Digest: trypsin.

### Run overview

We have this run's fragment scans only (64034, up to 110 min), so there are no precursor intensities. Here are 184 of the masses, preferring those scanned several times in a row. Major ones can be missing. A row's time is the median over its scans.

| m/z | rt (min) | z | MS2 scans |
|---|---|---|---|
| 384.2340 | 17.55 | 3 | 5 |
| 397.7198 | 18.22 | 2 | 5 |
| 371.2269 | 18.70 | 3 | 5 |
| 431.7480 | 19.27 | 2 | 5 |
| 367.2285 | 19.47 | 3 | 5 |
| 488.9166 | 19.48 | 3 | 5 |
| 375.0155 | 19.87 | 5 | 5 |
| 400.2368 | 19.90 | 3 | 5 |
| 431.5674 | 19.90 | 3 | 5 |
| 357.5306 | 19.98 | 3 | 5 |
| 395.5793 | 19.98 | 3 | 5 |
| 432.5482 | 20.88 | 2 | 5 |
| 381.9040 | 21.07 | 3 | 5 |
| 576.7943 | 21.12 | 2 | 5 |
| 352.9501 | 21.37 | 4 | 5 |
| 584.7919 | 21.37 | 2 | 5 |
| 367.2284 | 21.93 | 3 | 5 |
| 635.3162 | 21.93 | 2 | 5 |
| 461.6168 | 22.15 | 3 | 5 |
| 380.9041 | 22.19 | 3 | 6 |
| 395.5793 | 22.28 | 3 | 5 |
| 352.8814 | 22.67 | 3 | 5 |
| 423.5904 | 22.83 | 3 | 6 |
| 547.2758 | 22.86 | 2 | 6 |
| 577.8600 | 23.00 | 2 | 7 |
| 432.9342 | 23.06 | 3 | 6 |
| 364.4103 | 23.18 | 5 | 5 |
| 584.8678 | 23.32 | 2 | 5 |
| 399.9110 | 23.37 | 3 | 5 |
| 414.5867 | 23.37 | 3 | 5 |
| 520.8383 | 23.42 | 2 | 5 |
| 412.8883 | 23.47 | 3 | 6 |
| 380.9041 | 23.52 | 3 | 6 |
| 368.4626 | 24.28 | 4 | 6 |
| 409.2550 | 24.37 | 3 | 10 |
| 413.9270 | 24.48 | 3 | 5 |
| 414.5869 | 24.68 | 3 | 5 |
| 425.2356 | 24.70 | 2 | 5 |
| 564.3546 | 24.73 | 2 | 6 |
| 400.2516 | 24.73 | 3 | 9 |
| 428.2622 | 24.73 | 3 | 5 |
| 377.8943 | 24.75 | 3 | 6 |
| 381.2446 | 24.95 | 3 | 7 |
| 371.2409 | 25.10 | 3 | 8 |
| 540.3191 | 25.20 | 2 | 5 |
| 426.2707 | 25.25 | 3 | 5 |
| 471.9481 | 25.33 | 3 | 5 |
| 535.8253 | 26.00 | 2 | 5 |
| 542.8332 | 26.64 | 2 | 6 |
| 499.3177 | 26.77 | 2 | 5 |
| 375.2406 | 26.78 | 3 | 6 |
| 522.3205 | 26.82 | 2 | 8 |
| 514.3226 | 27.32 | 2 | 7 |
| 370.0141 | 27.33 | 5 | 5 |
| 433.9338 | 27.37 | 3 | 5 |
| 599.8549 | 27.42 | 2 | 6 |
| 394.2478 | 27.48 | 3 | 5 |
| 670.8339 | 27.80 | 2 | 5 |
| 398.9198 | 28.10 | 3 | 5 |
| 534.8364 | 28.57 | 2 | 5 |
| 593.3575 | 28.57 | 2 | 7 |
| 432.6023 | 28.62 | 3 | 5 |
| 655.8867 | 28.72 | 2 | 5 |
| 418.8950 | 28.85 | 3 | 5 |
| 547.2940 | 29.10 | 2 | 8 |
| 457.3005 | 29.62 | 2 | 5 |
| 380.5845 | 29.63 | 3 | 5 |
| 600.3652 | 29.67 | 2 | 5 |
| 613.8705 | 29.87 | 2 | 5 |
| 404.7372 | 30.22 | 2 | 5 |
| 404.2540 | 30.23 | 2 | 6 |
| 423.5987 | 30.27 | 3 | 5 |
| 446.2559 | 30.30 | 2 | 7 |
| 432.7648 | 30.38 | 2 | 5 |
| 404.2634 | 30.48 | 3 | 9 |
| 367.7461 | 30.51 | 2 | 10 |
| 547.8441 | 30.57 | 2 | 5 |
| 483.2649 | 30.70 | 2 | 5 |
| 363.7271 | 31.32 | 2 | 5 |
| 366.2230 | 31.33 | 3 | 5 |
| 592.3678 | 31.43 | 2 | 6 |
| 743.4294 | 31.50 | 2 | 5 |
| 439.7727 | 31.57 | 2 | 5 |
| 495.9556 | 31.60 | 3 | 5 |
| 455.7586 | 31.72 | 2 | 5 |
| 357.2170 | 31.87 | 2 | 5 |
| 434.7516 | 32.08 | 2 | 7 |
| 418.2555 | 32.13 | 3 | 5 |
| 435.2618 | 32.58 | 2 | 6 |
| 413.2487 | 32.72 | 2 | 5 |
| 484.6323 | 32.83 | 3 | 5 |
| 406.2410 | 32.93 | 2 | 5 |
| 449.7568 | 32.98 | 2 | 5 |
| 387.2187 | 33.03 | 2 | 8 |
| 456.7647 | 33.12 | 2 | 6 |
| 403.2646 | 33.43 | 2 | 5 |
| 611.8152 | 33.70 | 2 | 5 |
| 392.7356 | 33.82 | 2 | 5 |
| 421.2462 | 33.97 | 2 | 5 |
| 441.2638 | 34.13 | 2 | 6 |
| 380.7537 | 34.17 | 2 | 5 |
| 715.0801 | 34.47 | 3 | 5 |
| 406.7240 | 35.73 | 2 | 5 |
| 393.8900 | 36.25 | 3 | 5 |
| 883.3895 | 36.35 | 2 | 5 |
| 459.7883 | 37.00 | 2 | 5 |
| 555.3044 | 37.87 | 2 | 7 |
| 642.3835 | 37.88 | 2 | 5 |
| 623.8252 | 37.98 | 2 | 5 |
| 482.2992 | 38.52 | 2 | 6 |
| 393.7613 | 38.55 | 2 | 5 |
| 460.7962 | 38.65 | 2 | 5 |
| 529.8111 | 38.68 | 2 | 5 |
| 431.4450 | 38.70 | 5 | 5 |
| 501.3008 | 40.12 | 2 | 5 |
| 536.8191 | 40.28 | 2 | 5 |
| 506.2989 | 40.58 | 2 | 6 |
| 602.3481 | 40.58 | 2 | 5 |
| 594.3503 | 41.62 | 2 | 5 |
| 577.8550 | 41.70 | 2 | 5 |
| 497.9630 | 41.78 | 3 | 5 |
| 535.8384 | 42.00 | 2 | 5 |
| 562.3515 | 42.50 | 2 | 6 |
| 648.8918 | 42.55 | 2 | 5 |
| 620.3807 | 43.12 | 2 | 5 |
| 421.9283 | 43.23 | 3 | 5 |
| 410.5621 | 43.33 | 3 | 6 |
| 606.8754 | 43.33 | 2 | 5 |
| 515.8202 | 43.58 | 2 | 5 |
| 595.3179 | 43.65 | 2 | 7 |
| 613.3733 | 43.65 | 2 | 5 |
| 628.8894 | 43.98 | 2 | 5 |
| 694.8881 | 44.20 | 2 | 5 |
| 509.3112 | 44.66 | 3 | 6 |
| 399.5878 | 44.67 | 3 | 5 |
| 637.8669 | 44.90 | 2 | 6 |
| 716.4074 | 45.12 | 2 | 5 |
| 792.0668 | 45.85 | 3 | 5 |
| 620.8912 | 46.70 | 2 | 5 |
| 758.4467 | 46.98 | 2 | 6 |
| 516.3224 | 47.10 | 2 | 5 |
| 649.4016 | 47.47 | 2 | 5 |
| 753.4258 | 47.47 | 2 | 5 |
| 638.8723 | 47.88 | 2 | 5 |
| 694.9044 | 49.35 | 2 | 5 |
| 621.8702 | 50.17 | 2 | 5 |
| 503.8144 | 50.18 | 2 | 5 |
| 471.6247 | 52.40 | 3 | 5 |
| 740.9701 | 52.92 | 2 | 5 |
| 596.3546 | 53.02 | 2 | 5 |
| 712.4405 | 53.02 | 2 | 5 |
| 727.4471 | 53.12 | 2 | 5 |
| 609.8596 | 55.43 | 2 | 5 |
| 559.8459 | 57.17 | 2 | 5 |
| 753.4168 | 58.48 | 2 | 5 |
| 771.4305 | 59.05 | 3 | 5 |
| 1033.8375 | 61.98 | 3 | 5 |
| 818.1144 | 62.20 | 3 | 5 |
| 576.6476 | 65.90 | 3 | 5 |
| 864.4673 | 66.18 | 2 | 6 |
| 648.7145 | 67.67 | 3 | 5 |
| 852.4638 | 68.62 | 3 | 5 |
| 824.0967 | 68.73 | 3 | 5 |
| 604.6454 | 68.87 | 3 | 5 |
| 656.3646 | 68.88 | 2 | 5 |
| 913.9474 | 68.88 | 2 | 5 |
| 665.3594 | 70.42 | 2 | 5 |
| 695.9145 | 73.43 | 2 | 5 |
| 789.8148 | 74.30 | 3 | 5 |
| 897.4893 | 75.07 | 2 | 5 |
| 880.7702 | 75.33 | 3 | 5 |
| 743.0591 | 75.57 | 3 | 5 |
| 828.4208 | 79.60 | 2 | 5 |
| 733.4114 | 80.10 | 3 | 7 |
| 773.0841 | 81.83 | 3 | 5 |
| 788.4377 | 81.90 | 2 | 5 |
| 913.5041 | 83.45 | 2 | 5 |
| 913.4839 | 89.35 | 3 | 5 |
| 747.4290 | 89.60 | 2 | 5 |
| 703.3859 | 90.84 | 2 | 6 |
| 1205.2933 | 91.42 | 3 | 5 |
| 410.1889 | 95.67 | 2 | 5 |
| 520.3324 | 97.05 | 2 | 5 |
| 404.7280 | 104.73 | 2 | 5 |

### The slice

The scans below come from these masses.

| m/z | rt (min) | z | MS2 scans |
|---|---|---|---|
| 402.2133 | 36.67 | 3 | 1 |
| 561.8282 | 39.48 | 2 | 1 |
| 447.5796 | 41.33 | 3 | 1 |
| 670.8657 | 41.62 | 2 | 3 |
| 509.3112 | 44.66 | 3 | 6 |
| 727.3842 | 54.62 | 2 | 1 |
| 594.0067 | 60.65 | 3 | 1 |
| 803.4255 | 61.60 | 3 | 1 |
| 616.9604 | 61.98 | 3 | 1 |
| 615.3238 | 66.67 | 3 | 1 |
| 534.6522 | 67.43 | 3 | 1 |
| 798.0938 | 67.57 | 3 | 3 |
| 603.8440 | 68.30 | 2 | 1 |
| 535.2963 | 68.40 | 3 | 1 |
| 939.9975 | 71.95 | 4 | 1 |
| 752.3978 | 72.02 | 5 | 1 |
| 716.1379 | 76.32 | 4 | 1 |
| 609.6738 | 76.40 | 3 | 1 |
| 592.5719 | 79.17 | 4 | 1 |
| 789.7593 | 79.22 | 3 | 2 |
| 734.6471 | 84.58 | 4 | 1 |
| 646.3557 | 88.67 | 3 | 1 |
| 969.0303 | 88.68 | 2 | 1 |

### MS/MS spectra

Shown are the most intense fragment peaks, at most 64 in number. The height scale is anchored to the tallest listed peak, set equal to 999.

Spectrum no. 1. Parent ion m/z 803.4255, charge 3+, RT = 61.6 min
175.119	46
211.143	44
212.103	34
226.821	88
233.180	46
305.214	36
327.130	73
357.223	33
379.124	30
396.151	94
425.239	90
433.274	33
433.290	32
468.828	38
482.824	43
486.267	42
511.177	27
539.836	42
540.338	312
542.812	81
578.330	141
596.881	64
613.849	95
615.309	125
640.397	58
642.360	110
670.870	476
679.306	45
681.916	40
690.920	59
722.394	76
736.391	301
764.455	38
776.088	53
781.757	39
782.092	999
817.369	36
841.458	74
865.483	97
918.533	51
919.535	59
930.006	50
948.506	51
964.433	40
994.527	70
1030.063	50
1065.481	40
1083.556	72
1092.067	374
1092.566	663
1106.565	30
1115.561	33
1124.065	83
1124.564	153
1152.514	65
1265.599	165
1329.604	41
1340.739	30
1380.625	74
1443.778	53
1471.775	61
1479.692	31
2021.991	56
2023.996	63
Assignment: [TMTpro]-QK[TMTpro]VDLSTFSDEEVM[Oxidation]R
Reliability: confident, 99%
Competing matches: none close
Assigned peaks:
| m/z | ion |
|---|---|
| 175.119 | y(1) |
| 305.214 | cleaved tag |
| 357.223 | y(3)-64 |
| 433.274 | b(1) |
| 433.290 | b(2)^2+ |
| 482.824 | b(3)^2+ |
| 486.267 | y(4)-64 |
| 540.338 | b(4)^2+ |
| 596.881 | b(5)^2+ |
| 615.309 | y(5)-64 |
| 640.397 | b(6)^2+ |
| 679.306 | y(5) |
| 681.916 | b(7)-18^2+ |
| 690.920 | b(7)^2+ |
| 764.455 | b(8)^2+ |
| 782.092 | prec-64^3+ |
| 817.369 | y(7)-64 |
| 865.483 | b(10)^2+ |
| 930.006 | b(11)^2+ |
| 964.433 | y(8)-64 |
| 994.527 | b(12)^2+ |
| 1065.481 | y(9)-64 |
| 1152.514 | y(10)-64 |
| 1265.599 | y(11)-64 |
| 1329.604 | y(11) |
| 1380.625 | y(12)-64 |
| 1479.692 | y(13)-64 |

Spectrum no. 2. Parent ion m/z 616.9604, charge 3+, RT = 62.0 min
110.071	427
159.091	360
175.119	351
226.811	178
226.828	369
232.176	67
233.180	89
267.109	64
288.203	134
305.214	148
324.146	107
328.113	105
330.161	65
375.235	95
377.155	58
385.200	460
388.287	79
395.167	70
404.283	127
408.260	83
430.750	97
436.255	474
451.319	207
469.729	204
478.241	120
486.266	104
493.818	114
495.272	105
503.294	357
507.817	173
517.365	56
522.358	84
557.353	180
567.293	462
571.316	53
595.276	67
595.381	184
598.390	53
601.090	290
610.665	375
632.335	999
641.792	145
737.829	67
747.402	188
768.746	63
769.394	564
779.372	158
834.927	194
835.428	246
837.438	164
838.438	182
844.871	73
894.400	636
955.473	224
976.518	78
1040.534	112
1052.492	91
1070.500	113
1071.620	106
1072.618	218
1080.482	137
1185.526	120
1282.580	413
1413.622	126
Assignment: [TMTpro]-MMPDDWHEQLSR
Reliability: confident, 99%
Competing matches: none close
Assigned peaks:
| m/z | ion |
|---|---|
| 110.071 | immonium H |
| 159.091 | immonium W |
| 175.119 | y(1) |
| 267.109 | internal HE |
| 305.214 | cleaved tag |
| 324.146 | internal WH |
| 328.113 | internal PDD |
| 375.235 | y(3) |
| 377.155 | internal HEQ-18 |
| 385.200 | y(6)^2+ |
| 395.167 | internal HEQ |
| 408.260 | a(1) |
| 436.255 | b(1) |
| 469.729 | y(7)-17^2+ |
| 478.241 | y(7)^2+ |
| 486.266 | y(4)-17 |
| 503.294 | y(4) |
| 567.293 | b(2) |
| 632.335 | y(5) |
| 641.792 | y(10)^2+ |
| 737.829 | b(9)^2+ |
| 769.394 | y(6) |
| 779.372 | b(4) |
| 894.400 | b(5) |
| 955.473 | y(7) |
| 1052.492 | y(8)-18 |
| 1070.500 | y(8) |
| 1080.482 | b(6) |
| 1185.526 | y(9) |
| 1282.580 | y(10) |
| 1413.622 | y(11) |

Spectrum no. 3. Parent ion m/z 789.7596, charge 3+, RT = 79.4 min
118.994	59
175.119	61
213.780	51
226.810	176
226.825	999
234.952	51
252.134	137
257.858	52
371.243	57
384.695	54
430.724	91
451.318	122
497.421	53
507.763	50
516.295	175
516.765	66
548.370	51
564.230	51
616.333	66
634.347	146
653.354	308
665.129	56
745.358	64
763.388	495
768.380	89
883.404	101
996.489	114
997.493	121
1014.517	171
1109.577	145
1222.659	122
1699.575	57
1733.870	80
Assignment: [TMTpro]-SNQEPATILLIDDHPMLR
Reliability: confident, 99%
Competing matches: none close
Assigned peaks:
| m/z | ion |
|---|---|
| 175.119 | y(1) |
| 384.695 | y(6)^2+ |
| 516.295 | y(4) |
| 616.333 | b(3)-18 |
| 634.347 | b(3) |
| 653.354 | y(5) |
| 763.388 | b(4) |
| 768.380 | y(6) |
| 883.404 | y(7) |
| 996.489 | y(8) |
| 997.493 | y(8) 13C |
| 1014.517 | b(7)-18 |
| 1109.577 | y(9) |
| 1222.659 | y(10) |

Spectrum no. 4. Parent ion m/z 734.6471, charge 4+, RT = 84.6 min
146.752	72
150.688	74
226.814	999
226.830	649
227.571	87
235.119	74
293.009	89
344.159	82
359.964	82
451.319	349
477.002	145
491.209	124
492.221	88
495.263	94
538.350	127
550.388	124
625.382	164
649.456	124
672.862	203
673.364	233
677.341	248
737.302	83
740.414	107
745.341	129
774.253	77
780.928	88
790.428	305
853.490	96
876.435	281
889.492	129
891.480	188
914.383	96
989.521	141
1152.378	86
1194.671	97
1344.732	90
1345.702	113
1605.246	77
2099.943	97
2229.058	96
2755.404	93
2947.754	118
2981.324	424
Assignment: [TMTpro]-ENEIVLPTYEVPAWVTDHSK[TMTpro]
Reliability: probable, 90%
Competing matches: none close
Assigned peaks:
| m/z | ion |
|---|---|
| 451.319 | y(1) |
| 491.209 | internal PTYE |
| 538.350 | y(2) |
| 672.862 | y(9)^2+ |
| 673.364 | y(9)^2+ 13C |
| 677.341 | b(3) |
| 790.428 | b(4) |
| 889.492 | b(5) |
| 891.480 | y(5) |
| 1344.732 | y(9) |

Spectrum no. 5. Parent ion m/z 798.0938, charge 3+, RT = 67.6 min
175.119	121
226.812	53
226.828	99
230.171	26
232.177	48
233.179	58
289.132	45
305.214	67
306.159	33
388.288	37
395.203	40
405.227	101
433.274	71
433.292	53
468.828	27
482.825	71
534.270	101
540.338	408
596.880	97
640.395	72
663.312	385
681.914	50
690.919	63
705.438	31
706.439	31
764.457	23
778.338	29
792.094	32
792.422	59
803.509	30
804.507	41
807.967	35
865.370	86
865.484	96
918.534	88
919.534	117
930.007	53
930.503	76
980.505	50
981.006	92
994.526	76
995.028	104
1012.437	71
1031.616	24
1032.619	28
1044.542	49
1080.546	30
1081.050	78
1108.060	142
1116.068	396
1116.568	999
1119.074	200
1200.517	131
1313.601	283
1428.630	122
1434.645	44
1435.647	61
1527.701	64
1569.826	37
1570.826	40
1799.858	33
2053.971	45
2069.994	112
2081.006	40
Relative to scan 1, the neutral mass is about 16.00 Da lighter. Shared peaks include scan 1's b(5)^2+, b(6)^2+, b(7)^2+, b(8)^2+, b(10)^2+, b(11)^2+, b(12)^2+ and y(1). Moved by the same mass: scan 1's y(5) to 663.312, y(11) to 1313.601.
Assignment: [TMTpro]-QK[TMTpro]VDLSTFSDEEVMR
Reliability: confident, 99%
Competing matches: none close
Assigned peaks:
| m/z | ion |
|---|---|
| 175.119 | y(1) |
| 289.132 | y(2)-17 |
| 305.214 | cleaved tag |
| 306.159 | y(2) |
| 405.227 | y(3) |
| 433.274 | b(1) |
| 433.292 | b(2)^2+ |
| 482.825 | b(3)^2+ |
| 534.270 | y(4) |
| 540.338 | b(4)^2+ |
| 596.880 | b(5)^2+ |
| 640.395 | b(6)^2+ |
| 663.312 | y(5) |
| 681.914 | b(7)-18^2+ |
| 690.919 | b(7)^2+ |
| 764.457 | b(8)^2+ |
| 778.338 | y(6) |
| 792.094 | prec-18^3+ |
| 792.422 | prec-17^3+ |
| 807.967 | b(9)^2+ |
| 865.370 | y(7) |
| 865.484 | b(10)^2+ |
| 930.007 | b(11)^2+ |
| 930.503 | b(11)^2+ 13C |
| 980.505 | y(14)^2+ |
| 981.006 | y(14)^2+ 13C |
| 994.526 | b(12)^2+ |
| 995.028 | b(12)^2+ 13C |
| 1012.437 | y(8) |
| 1200.517 | y(10) |
| 1313.601 | y(11) |
| 1428.630 | y(12) |
| 1527.701 | y(13) |

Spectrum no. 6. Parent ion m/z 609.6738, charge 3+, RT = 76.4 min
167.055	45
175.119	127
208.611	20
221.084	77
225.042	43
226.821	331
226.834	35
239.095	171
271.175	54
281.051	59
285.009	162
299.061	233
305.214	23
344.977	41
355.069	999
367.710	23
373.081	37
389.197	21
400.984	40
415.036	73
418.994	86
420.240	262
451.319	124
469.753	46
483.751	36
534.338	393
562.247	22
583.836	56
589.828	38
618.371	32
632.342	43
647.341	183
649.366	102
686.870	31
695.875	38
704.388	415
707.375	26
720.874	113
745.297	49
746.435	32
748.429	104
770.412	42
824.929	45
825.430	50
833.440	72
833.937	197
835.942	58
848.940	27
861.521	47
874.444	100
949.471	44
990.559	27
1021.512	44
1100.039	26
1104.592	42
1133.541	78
Assignment: [TMTpro]-DFRNEIVN[Deamidated]FVLR
Reliability: confident, 99%
Competing matches: none close
Assigned peaks:
| m/z | ion |
|---|---|
| 175.119 | y(1) |
| 271.175 | y(2)-17 |
| 305.214 | cleaved tag |
| 420.240 | b(1) |
| 483.751 | b(5)^2+ |
| 534.338 | y(4) |
| 589.828 | b(7)^2+ |
| 632.342 | y(5)-17 |
| 647.341 | b(8)^2+ |
| 649.366 | y(5) |
| 695.875 | y(11)-17^2+ |
| 704.388 | y(11)^2+ |
| 720.874 | b(9)^2+ |
| 748.429 | y(6) |
| 770.412 | b(10)^2+ |
| 861.521 | y(7) |
| 949.471 | b(5)-17 |
| 990.559 | y(8) |

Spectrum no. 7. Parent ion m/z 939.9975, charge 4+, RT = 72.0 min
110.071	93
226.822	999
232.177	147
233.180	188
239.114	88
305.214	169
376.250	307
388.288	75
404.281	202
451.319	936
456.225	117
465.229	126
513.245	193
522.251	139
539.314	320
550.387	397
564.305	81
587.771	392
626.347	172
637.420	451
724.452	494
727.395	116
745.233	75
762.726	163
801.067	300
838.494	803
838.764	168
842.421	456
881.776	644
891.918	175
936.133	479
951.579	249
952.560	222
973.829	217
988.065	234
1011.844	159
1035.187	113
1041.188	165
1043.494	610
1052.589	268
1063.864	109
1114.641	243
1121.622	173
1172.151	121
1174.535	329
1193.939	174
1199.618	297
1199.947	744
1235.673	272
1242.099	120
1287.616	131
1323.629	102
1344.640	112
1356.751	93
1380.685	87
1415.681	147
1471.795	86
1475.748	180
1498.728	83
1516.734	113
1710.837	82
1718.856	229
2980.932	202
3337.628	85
Assignment: [TMTpro]-AYSTDSNMLGATHEAK[TMTpro]DLEYLNSSVK[TMTpro]
Reliability: confident, 99%
Competing matches: none close
Assigned peaks:
| m/z | ion |
|---|---|
| 110.071 | immonium H |
| 239.114 | internal TH |
| 305.214 | cleaved tag |
| 376.250 | b(1) |
| 451.319 | y(1) |
| 539.314 | b(2) |
| 550.387 | y(2) |
| 626.347 | b(3) |
| 637.420 | y(3) |
| 724.452 | y(4) |
| 727.395 | b(4) |
| 762.726 | b(16)^3+ |
| 801.067 | b(17)^3+ |
| 838.494 | y(5) |
| 838.764 | b(18)^3+ |
| 842.421 | b(5) |
| 881.776 | b(19)^3+ |
| 891.918 | b(14)^2+ |
| 936.133 | b(20)^3+ |
| 951.579 | y(6) |
| 952.560 | y(11)^2+ |
| 973.829 | b(21)^3+ |
| 988.065 | y(12)^2+ |
| 1011.844 | b(22)^3+ |
| 1043.494 | b(7) |
| 1052.589 | y(13)^2+ |
| 1114.641 | y(7) |
| 1174.535 | b(8) |
| 1235.673 | y(17)^2+ |
| 1287.616 | b(9) |
| 1344.640 | b(10) |
| 1415.681 | b(11) |
| 1471.795 | y(10) |
| 1516.734 | b(12) |

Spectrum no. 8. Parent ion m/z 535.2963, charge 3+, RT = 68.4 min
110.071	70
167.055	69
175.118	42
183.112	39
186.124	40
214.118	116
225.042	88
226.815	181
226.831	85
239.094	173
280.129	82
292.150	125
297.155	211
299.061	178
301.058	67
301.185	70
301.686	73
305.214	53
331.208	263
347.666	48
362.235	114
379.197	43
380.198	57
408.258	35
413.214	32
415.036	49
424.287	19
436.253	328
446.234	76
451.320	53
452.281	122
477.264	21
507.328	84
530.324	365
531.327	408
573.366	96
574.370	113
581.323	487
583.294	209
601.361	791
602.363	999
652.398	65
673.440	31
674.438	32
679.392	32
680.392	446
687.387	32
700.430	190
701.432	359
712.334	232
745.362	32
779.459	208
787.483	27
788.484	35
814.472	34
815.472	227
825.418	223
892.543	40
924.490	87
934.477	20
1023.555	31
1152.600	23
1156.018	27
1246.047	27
Assignment: [TMTpro]-FEVVLEHN[Deamidated]GVR
Reliability: confident, 99%
Competing matches: none close
Assigned peaks:
| m/z | ion |
|---|---|
| 110.071 | immonium H |
| 175.118 | y(1) |
| 292.150 | y(5)^2+ |
| 305.214 | cleaved tag |
| 331.208 | y(3) |
| 347.666 | y(6)-18^2+ |
| 413.214 | y(7)^2+ |
| 424.287 | a(1) |
| 446.234 | y(4) |
| 452.281 | b(1) |
| 581.323 | b(2) |
| 583.294 | y(5) |
| 652.398 | a(3) |
| 680.392 | b(3) |
| 712.334 | y(6) |
| 779.459 | b(4) |
| 825.418 | y(7) |
| 892.543 | b(5) |
| 924.490 | y(8) |
| 1023.555 | y(9) |
| 1152.600 | y(10) |

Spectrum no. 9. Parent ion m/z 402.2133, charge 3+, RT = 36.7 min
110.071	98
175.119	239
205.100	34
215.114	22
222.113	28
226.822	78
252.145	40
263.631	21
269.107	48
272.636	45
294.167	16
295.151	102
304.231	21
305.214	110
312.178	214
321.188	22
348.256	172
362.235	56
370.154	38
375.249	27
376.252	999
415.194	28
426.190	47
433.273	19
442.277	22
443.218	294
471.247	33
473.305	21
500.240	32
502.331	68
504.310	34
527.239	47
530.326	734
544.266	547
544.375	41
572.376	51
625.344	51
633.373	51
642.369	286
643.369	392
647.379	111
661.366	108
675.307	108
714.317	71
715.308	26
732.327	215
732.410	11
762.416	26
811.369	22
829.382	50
Assignment: [TMTpro]-APGMTMHR
Reliability: confident, 99%
Competing matches: none close
Assigned peaks:
| m/z | ion |
|---|---|
| 110.071 | immonium H |
| 175.119 | y(1) |
| 222.113 | y(3)^2+ |
| 263.631 | y(4)-18^2+ |
| 269.107 | internal MH |
| 272.636 | y(4)^2+ |
| 294.167 | y(2)-18 |
| 295.151 | y(2)-17 |
| 305.214 | cleaved tag |
| 312.178 | y(2) |
| 348.256 | a(1) |
| 370.154 | internal TMH |
| 376.252 | b(1) |
| 415.194 | y(7)^2+ |
| 426.190 | y(3)-17 |
| 443.218 | y(3) |
| 473.305 | b(2) |
| 502.331 | a(3) |
| 527.239 | y(4)-17 |
| 530.326 | b(3) |
| 544.266 | y(4) |
| 633.373 | a(4) |
| 661.366 | b(4) |
| 675.307 | y(5) |
| 714.317 | y(6)-18 |
| 715.308 | y(6)-17 |
| 732.327 | y(6) |
| 762.416 | b(5) |
| 811.369 | y(7)-18 |
| 829.382 | y(7) |

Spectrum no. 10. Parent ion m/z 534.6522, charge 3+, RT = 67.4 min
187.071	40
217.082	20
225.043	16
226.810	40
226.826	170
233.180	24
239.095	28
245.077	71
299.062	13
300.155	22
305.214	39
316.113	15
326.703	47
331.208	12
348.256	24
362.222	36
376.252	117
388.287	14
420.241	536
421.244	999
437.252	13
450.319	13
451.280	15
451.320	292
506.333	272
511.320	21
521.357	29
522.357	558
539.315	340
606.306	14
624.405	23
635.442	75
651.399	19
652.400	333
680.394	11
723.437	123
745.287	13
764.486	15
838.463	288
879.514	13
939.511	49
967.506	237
Assignment: [TMTpro]-AYLADEIAK[TMTpro]
Reliability: confident, 99%
Competing matches: none close
Assigned peaks:
| m/z | ion |
|---|---|
| 187.071 | internal AD |
| 217.082 | internal DE-28 |
| 245.077 | internal DE |
| 300.155 | internal LAD |
| 305.214 | cleaved tag |
| 316.113 | internal ADE |
| 348.256 | a(1) |
| 376.252 | b(1) |
| 451.320 | y(1) |
| 511.320 | a(2) |
| 522.357 | y(2) |
| 539.315 | b(2) |
| 624.405 | a(3) |
| 635.442 | y(3) |
| 652.400 | b(3) |
| 723.437 | b(4) |
| 764.486 | y(4) |
| 838.463 | b(5) |
| 879.514 | y(5) |
| 939.511 | a(6) |
| 967.506 | b(6) |

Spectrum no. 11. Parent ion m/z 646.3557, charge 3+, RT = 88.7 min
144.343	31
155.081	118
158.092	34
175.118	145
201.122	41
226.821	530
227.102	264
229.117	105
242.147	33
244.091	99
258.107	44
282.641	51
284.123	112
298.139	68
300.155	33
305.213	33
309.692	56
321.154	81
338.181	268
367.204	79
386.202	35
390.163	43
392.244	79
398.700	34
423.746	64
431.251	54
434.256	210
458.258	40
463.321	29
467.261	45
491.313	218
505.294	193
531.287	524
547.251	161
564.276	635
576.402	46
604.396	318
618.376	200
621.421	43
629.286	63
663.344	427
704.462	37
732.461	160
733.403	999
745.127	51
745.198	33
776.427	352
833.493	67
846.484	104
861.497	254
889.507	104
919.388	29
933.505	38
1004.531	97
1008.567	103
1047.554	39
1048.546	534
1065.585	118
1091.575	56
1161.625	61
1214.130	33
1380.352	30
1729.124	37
Assignment: [TMTpro]-EALDLSDLLVPEYR
Reliability: confident, 99%
Competing matches: none close
Assigned peaks:
| m/z | ion |
|---|---|
| 158.092 | y(1)-17 |
| 175.118 | y(1) |
| 201.122 | internal LS |
| 227.102 | internal PE |
| 229.117 | internal LD |
| 282.641 | y(4)^2+ |
| 300.155 | internal ALD |
| 305.213 | cleaved tag |
| 321.154 | y(2)-17 |
| 338.181 | y(2) |
| 390.163 | internal PEY |
| 434.256 | b(1) |
| 505.294 | b(2) |
| 547.251 | y(4)-17 |
| 564.276 | y(4) |
| 618.376 | b(3) |
| 663.344 | y(5) |
| 733.403 | b(4) |
| 776.427 | y(6) |
| 846.484 | b(5) |
| 889.507 | y(7) |
| 1004.531 | y(8) |
| 1048.546 | b(7) |
| 1091.575 | y(9) |
| 1161.625 | b(8) |

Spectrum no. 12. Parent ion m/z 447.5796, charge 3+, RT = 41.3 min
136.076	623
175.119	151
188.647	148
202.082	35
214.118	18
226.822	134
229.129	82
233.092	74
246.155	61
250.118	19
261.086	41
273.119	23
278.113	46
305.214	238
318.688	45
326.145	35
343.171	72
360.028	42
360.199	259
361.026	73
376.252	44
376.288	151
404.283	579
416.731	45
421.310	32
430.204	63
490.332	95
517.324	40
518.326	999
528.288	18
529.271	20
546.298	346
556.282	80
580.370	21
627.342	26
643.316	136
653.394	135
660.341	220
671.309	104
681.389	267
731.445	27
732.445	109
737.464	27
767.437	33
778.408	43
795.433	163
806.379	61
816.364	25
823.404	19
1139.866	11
Assignment: [TMTpro]-VNYNVSNAR
Reliability: confident, 99%
Competing matches: none close
Assigned peaks:
| m/z | ion |
|---|---|
| 136.076 | immonium Y |
| 175.119 | y(1) |
| 202.082 | internal SN |
| 214.118 | internal NV |
| 229.129 | y(2)-17 |
| 246.155 | y(2) |
| 250.118 | internal NY-28 |
| 273.119 | internal SNA |
| 278.113 | internal NY |
| 305.214 | cleaved tag |
| 343.171 | y(3)-17 |
| 360.199 | y(3) |
| 376.288 | a(1) |
| 404.283 | b(1) |
| 430.204 | y(4)-17 |
| 490.332 | a(2) |
| 518.326 | b(2) |
| 528.288 | y(5)-18 |
| 529.271 | y(5)-17 |
| 546.298 | y(5) |
| 643.316 | y(6)-17 |
| 653.394 | a(3) |
| 660.341 | y(6) |
| 681.389 | b(3) |
| 767.437 | a(4) |
| 778.408 | b(4)-17 |
| 795.433 | b(4) |
| 806.379 | y(7)-17 |
| 823.404 | y(7) |

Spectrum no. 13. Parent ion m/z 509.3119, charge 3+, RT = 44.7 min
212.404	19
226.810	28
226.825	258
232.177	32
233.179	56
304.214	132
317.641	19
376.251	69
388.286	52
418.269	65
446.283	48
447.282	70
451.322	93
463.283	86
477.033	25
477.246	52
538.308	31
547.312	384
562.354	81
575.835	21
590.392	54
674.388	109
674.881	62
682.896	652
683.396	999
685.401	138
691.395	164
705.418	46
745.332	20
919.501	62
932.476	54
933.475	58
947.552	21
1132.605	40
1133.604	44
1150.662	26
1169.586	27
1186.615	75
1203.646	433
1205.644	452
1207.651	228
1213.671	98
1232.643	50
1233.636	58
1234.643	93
Assignment: [TMTpro]-ASVEIDRK[TMTpro]
Reliability: confident, 99%
Competing matches: none close
Assigned peaks:
| m/z | ion |
|---|---|
| 304.214 | y(2)^2+ |
| 376.251 | b(1) |
| 418.269 | y(4)^2+ |
| 451.322 | y(1) |
| 463.283 | b(2) |
| 538.308 | b(7)^2+ |
| 562.354 | b(3) |
| 575.835 | y(7)^2+ |
| 590.392 | y(2)-17 |
| 691.395 | b(4) |
| 705.418 | y(3)-17 |
| 919.501 | b(6) |
| 947.552 | y(5)-17 |
| 1150.662 | y(7) |

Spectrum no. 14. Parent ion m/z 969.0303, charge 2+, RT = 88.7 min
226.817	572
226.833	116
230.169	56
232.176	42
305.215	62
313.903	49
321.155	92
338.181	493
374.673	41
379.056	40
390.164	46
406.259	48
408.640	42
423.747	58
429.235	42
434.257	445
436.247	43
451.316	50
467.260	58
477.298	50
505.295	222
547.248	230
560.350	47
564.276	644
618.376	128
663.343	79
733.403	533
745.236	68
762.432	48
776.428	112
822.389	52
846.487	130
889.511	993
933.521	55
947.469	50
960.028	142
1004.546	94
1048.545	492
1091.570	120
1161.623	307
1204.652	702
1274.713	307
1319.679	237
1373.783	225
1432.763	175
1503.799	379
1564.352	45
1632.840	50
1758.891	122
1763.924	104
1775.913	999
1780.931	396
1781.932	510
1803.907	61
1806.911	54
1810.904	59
The same neutral mass as scan 11, at another charge and at about the same time. Recurring here: that scan's b(8), y(2), y(4), y(5), y(6), y(7), y(8) and y(9).
Assignment: [TMTpro]-EALDLSDLLVPEYR
Reliability: confident, 99%
Competing matches: none close
Assigned peaks:
| m/z | ion |
|---|---|
| 305.215 | cleaved tag |
| 321.155 | y(2)-17 |
| 338.181 | y(2) |
| 390.164 | internal PEY |
| 406.259 | a(1) |
| 429.235 | internal LDLS |
| 434.257 | b(1) |
| 477.298 | a(2) |
| 505.295 | b(2) |
| 547.248 | y(4)-17 |
| 564.276 | y(4) |
| 618.376 | b(3) |
| 663.343 | y(5) |
| 733.403 | b(4) |
| 776.428 | y(6) |
| 846.487 | b(5) |
| 889.511 | y(7) |
| 933.521 | b(6) |
| 960.028 | prec-18^2+ |
| 1004.546 | y(8) |
| 1048.545 | b(7) |
| 1091.570 | y(9) |
| 1161.623 | b(8) |
| 1204.652 | y(10) |
| 1274.713 | b(9) |
| 1319.679 | y(11) |
| 1373.783 | b(10) |
| 1432.763 | y(12) |
| 1503.799 | y(13) |

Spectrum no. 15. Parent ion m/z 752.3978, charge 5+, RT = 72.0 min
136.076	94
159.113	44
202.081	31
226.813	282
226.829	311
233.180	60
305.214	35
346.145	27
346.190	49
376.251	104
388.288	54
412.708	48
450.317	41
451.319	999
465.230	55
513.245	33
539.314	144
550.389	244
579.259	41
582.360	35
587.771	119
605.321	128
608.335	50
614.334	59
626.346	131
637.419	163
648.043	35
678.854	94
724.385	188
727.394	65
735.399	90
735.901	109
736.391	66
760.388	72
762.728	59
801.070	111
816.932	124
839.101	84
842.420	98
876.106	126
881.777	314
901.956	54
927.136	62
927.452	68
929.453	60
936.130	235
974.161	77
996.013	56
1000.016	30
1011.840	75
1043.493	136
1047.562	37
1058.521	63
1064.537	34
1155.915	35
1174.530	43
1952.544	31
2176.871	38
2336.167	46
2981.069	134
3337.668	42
Assignment: [TMTpro]-AYSTDSNMLGATHEAK[TMTpro]DLEYLNSSVK[TMTpro] with an M+1 precursor
Reliability: confident, 99%
Competing matches: none close
Assigned peaks:
| m/z | ion |
|---|---|
| 136.076 | immonium Y |
| 202.081 | internal SN |
| 305.214 | cleaved tag |
| 376.251 | b(1) |
| 451.319 | y(1) |
| 539.314 | b(2) |
| 550.389 | y(2) |
| 608.335 | b(3)-18 |
| 626.346 | b(3) |
| 637.419 | y(3) |
| 727.394 | b(4) |
| 762.728 | b(16)^3+ |
| 801.070 | b(17)^3+ |
| 842.420 | b(5) |
| 881.777 | b(19)^3+ |
| 929.453 | b(6) |
| 936.130 | b(20)^3+ |
| 1011.840 | b(22)^3+ |
| 1043.493 | b(7) |
| 1174.530 | b(8) |

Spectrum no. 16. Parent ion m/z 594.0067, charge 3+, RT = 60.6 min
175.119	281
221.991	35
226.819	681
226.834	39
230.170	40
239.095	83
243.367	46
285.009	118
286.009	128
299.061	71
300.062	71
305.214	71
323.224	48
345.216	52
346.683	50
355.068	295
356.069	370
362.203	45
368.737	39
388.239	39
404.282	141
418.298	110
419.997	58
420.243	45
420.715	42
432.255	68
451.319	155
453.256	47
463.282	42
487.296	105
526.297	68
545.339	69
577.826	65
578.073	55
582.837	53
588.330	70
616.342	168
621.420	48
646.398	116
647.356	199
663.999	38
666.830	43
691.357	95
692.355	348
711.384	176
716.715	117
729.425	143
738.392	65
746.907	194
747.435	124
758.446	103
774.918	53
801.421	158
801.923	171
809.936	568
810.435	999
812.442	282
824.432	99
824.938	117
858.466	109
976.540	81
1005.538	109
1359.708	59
Assignment: [TMTpro]-VTNRFEIEQAIR
Reliability: confident, 99%
Competing matches: none close
Assigned peaks:
| m/z | ion |
|---|---|
| 175.119 | y(1) |
| 305.214 | cleaved tag |
| 388.239 | b(4)^2+ |
| 404.282 | b(1) |
| 453.256 | b(5)-17^2+ |
| 487.296 | y(4) |
| 526.297 | b(6)^2+ |
| 582.837 | b(7)^2+ |
| 588.330 | prec-17^3+ |
| 616.342 | y(5) |
| 647.356 | b(8)^2+ |
| 711.384 | b(9)^2+ |
| 729.425 | y(6) |
| 738.392 | b(10)-17^2+ |
| 746.907 | b(10)^2+ |
| 758.446 | b(4)-17 |
| 858.466 | y(7) |
| 1005.538 | y(8) |
| 1359.708 | y(11)-17 |

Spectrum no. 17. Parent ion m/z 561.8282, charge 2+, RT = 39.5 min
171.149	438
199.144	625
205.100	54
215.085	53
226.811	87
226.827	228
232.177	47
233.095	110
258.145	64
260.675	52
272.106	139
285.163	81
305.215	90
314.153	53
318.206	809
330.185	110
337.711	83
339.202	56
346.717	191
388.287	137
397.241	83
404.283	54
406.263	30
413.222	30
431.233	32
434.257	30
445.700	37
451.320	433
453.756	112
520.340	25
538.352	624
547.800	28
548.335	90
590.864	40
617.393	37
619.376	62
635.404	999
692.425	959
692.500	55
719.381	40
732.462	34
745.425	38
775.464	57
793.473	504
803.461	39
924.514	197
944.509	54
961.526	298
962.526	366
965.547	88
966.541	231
Assignment: VVMTGPSK[TMTpro]
Reliability: confident, 99%
Competing matches: none close
Assigned peaks:
| m/z | ion |
|---|---|
| 171.149 | a(2) |
| 199.144 | b(2) |
| 205.100 | internal MT-28 |
| 215.085 | internal MT-18 |
| 233.095 | internal MT |
| 305.215 | cleaved tag |
| 330.185 | b(3) |
| 337.711 | y(4)-18^2+ |
| 346.717 | y(4)^2+ |
| 397.241 | y(5)^2+ |
| 413.222 | b(4)-18 |
| 431.233 | b(4) |
| 451.320 | y(1) |
| 453.756 | y(6)-18^2+ |
| 520.340 | y(2)-18 |
| 538.352 | y(2) |
| 617.393 | y(3)-18 |
| 635.404 | y(3) |
| 692.425 | y(4) |
| 775.464 | y(5)-18 |
| 793.473 | y(5) |
| 924.514 | y(6) |

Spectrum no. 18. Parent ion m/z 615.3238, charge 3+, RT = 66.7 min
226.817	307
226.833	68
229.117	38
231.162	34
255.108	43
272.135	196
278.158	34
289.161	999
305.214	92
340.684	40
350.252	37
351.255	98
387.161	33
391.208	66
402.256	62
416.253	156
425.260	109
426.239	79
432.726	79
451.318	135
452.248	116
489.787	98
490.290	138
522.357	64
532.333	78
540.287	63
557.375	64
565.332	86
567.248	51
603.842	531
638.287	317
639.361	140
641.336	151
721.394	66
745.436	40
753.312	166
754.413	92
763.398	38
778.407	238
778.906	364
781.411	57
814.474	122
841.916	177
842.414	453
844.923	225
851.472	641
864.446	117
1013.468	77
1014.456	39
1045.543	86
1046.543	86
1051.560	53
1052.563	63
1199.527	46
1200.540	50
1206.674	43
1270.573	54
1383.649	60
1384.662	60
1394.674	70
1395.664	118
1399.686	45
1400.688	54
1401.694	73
Assignment: [TMTpro]-RLAGEFLDAYN[Deamidated]NR
Reliability: confident, 99%
Competing matches: none close
Assigned peaks:
| m/z | ion |
|---|---|
| 229.117 | internal LD |
| 231.162 | b(1)^2+ |
| 272.135 | y(2)-17 |
| 289.161 | y(2) |
| 305.214 | cleaved tag |
| 387.161 | y(3)-17 |
| 416.253 | b(5)^2+ |
| 489.787 | b(6)^2+ |
| 557.375 | b(2)-17 |
| 567.248 | y(4) |
| 603.842 | b(8)^2+ |
| 638.287 | y(5) |
| 639.361 | b(9)^2+ |
| 753.312 | y(6) |
| 778.407 | b(11)^2+ |
| 778.906 | b(11)^2+ 13C |
| 814.474 | b(5)-17 |
| 1013.468 | y(8) |
| 1199.527 | y(10) |
| 1200.540 | y(10) 13C |
| 1206.674 | b(8) |
| 1270.573 | y(11) |
| 1383.649 | y(12) |
| 1384.662 | y(12) 13C |

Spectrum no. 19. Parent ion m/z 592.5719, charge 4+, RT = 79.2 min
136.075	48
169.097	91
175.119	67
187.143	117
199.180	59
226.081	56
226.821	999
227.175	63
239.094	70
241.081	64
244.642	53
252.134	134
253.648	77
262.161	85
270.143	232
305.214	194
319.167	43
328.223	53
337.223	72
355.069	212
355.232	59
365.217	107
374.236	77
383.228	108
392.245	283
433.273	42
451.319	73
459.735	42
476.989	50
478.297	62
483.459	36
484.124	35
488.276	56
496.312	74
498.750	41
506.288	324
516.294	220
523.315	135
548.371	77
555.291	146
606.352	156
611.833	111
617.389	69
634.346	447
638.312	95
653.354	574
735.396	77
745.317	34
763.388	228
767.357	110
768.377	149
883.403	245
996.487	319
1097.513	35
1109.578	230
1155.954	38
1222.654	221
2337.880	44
The same neutral mass as scan 3, in a different charge state and at about the same time. Shared peaks include that scan's y(1), y(4), y(5), y(6), y(7), y(8), y(9) and y(10).
Assignment: [TMTpro]-SNQEPATILLIDDHPMLR
Reliability: confident, 99%
Competing matches: none close
Assigned peaks:
| m/z | ion |
|---|---|
| 169.097 | internal PA |
| 175.119 | y(1) |
| 199.180 | internal IL-28 |
| 227.175 | internal IL |
| 252.134 | internal PAT-18 |
| 270.143 | internal PAT |
| 305.214 | cleaved tag |
| 328.223 | internal TIL |
| 383.228 | internal PATI |
| 392.245 | b(1) |
| 478.297 | a(2) |
| 488.276 | b(2)-18 |
| 496.312 | internal PATIL |
| 498.750 | y(8)^2+ |
| 506.288 | b(2) |
| 516.294 | y(4) |
| 555.291 | y(9)^2+ |
| 606.352 | a(3) |
| 611.833 | y(10)^2+ |
| 634.346 | b(3) |
| 653.354 | y(5) |
| 735.396 | a(4) |
| 763.388 | b(4) |
| 768.377 | y(6) |
| 883.403 | y(7) |
| 996.487 | y(8) |
| 1109.578 | y(9) |
| 1222.654 | y(10) |

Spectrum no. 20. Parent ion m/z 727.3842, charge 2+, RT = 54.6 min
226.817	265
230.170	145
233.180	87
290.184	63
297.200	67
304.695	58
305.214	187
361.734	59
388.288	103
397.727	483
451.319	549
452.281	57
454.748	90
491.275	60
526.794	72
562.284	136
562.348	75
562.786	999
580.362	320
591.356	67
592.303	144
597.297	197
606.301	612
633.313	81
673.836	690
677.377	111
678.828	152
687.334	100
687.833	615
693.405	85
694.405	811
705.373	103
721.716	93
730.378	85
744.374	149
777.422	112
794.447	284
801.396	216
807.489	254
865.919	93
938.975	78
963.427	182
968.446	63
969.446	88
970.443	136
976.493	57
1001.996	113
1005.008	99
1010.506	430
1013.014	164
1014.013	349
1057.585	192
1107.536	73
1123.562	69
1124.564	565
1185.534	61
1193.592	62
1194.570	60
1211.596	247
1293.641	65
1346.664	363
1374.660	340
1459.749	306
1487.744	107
Assignment: no peptide assigned
Some peaks fit a peptide that may have been co-isolated: [TMTpro]-FRADNTDSYINEK[TMTpro] (3+, m/z 727.72): y(1) 451.319, y(2) 580.362, y(3) 694.405, b(4) 794.447, y(4) 807.489, y(6) 1057.585, b(7) 1124.564, b(8) 1211.596, b(9) 1374.660, b(10) 1487.744

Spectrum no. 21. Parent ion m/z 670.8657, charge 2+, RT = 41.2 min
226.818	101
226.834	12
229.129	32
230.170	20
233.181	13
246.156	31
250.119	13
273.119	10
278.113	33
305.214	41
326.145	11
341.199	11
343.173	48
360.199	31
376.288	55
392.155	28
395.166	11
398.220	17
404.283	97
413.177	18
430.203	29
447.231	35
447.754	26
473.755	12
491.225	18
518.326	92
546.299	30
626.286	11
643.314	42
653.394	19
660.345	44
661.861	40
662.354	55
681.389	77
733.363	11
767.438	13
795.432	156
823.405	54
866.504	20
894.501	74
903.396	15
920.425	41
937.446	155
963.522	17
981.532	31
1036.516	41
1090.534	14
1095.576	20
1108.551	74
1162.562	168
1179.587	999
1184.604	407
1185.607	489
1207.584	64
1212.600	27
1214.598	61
Same neutral mass as scan 12, in a different charge state and at about the same time. The peaks in common include that scan's b(2), b(3), b(4), y(2), y(3), y(5), y(6) and y(7).
Assignment: [TMTpro]-VNYNVSNAR
Reliability: confident, 99%
Competing matches: none close
Assigned peaks:
| m/z | ion |
|---|---|
| 229.129 | y(2)-17 |
| 246.156 | y(2) |
| 273.119 | internal SNA |
| 305.214 | cleaved tag |
| 343.173 | y(3)-17 |
| 360.199 | y(3) |
| 376.288 | a(1) |
| 392.155 | internal NYN |
| 404.283 | b(1) |
| 430.203 | y(4)-17 |
| 447.231 | y(4) |
| 491.225 | internal NYNV |
| 518.326 | b(2) |
| 546.299 | y(5) |
| 643.314 | y(6)-17 |
| 653.394 | a(3) |
| 660.345 | y(6) |
| 661.861 | prec-18^2+ |
| 662.354 | prec-17^2+ |
| 681.389 | b(3) |
| 767.438 | a(4) |
| 795.432 | b(4) |
| 823.405 | y(7) |
| 866.504 | a(5) |
| 894.501 | b(5) |
| 920.425 | y(8)-17 |
| 937.446 | y(8) |
| 963.522 | b(6)-18 |
| 981.532 | b(6) |
| 1095.576 | b(7) |

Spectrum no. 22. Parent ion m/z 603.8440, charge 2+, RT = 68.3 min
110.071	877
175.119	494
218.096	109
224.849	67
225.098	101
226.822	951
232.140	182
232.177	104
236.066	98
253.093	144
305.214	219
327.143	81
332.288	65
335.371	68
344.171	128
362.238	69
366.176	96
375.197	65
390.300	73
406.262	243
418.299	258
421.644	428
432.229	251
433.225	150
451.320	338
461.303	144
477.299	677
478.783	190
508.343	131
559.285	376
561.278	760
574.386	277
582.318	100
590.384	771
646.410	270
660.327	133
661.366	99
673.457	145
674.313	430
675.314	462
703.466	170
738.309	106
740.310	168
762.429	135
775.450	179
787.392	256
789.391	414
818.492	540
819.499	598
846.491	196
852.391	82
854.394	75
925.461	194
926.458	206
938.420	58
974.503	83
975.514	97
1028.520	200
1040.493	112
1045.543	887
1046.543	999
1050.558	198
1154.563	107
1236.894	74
Assignment: [TMTpro]-IIDEAWR
Reliability: probable, 95%
Competing matches: none close
Assigned peaks:
| m/z | ion |
|---|---|
| 175.119 | y(1) |
| 305.214 | cleaved tag |
| 344.171 | y(2)-17 |
| 390.300 | a(1) |
| 418.299 | b(1) |
| 561.278 | y(4) |
| 646.410 | b(3) |
| 775.450 | b(4) |
| 789.391 | y(6) |
| 818.492 | a(5) |
| 846.491 | b(5) |

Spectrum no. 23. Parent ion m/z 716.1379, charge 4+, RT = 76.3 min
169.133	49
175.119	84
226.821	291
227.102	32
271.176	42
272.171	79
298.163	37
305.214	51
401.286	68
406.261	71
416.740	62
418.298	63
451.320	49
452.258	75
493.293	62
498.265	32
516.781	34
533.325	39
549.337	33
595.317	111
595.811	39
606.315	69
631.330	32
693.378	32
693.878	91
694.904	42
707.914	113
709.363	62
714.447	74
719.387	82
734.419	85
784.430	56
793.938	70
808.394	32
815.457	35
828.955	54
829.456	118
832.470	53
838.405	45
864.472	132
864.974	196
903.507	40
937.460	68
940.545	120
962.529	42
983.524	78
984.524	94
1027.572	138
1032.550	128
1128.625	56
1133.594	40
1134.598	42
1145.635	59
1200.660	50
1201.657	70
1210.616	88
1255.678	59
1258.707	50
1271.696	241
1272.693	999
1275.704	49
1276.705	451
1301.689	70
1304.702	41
Assignment: [TMTpro]-QVAWDRPLDLSAAPVVENPPEPR with an M+1 precursor
Reliability: probable, 90%
Competing matches: none close
Assigned peaks:
| m/z | ion |
|---|---|
| 175.119 | y(1) |
| 272.171 | y(2) |
| 298.163 | y(5)^2+ |
| 305.214 | cleaved tag |
| 498.265 | y(4) |
| 595.317 | y(5) |
| 693.378 | b(9)^2+ |
| 693.878 | b(9)^2+ 13C |
| 709.363 | y(6) |
| 784.430 | b(11)-18^2+ |
| 828.955 | b(12)^2+ |
| 829.456 | b(12)^2+ 13C |
| 838.405 | y(7) |
| 864.472 | b(13)^2+ |
| 864.974 | b(13)^2+ 13C |
| 962.529 | b(15)^2+ |
| 1133.594 | y(10) |
| 1134.598 | y(10) 13C |

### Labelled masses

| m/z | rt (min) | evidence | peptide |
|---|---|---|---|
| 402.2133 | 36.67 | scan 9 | [TMTpro]-APGMTMHR |
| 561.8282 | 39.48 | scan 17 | VVMTGPSK[TMTpro] |
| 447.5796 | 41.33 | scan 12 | [TMTpro]-VNYNVSNAR |
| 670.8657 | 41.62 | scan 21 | [TMTpro]-VNYNVSNAR |
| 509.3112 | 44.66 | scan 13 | [TMTpro]-ASVEIDRK[TMTpro] |
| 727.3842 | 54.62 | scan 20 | unlabelled |
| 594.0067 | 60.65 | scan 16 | [TMTpro]-VTNRFEIEQAIR |
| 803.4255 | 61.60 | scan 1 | [TMTpro]-QK[TMTpro]VDLSTFSDEEVM[Oxidation]R |
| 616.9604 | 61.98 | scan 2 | [TMTpro]-MMPDDWHEQLSR |
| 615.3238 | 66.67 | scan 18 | [TMTpro]-RLAGEFLDAYN[Deamidated]NR |
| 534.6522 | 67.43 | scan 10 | [TMTpro]-AYLADEIAK[TMTpro] |
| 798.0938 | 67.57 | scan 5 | [TMTpro]-QK[TMTpro]VDLSTFSDEEVMR |
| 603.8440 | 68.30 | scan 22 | [TMTpro]-IIDEAWR |
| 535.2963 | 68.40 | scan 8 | [TMTpro]-FEVVLEHN[Deamidated]GVR |
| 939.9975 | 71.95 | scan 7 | [TMTpro]-AYSTDSNMLGATHEAK[TMTpro]DLEYLNSSVK[TMTpro] |
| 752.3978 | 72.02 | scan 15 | [TMTpro]-AYSTDSNMLGATHEAK[TMTpro]DLEYLNSSVK[TMTpro] with an M+1 precursor |
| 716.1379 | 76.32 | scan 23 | [TMTpro]-QVAWDRPLDLSAAPVVENPPEPR with an M+1 precursor |
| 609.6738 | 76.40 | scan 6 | [TMTpro]-DFRNEIVN[Deamidated]FVLR |
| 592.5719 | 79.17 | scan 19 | [TMTpro]-SNQEPATILLIDDHPMLR |
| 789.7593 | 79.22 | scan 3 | [TMTpro]-SNQEPATILLIDDHPMLR |
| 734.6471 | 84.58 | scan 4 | [TMTpro]-ENEIVLPTYEVPAWVTDHSK[TMTpro] |
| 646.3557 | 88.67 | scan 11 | [TMTpro]-EALDLSDLLVPEYR |
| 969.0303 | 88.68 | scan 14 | [TMTpro]-EALDLSDLLVPEYR |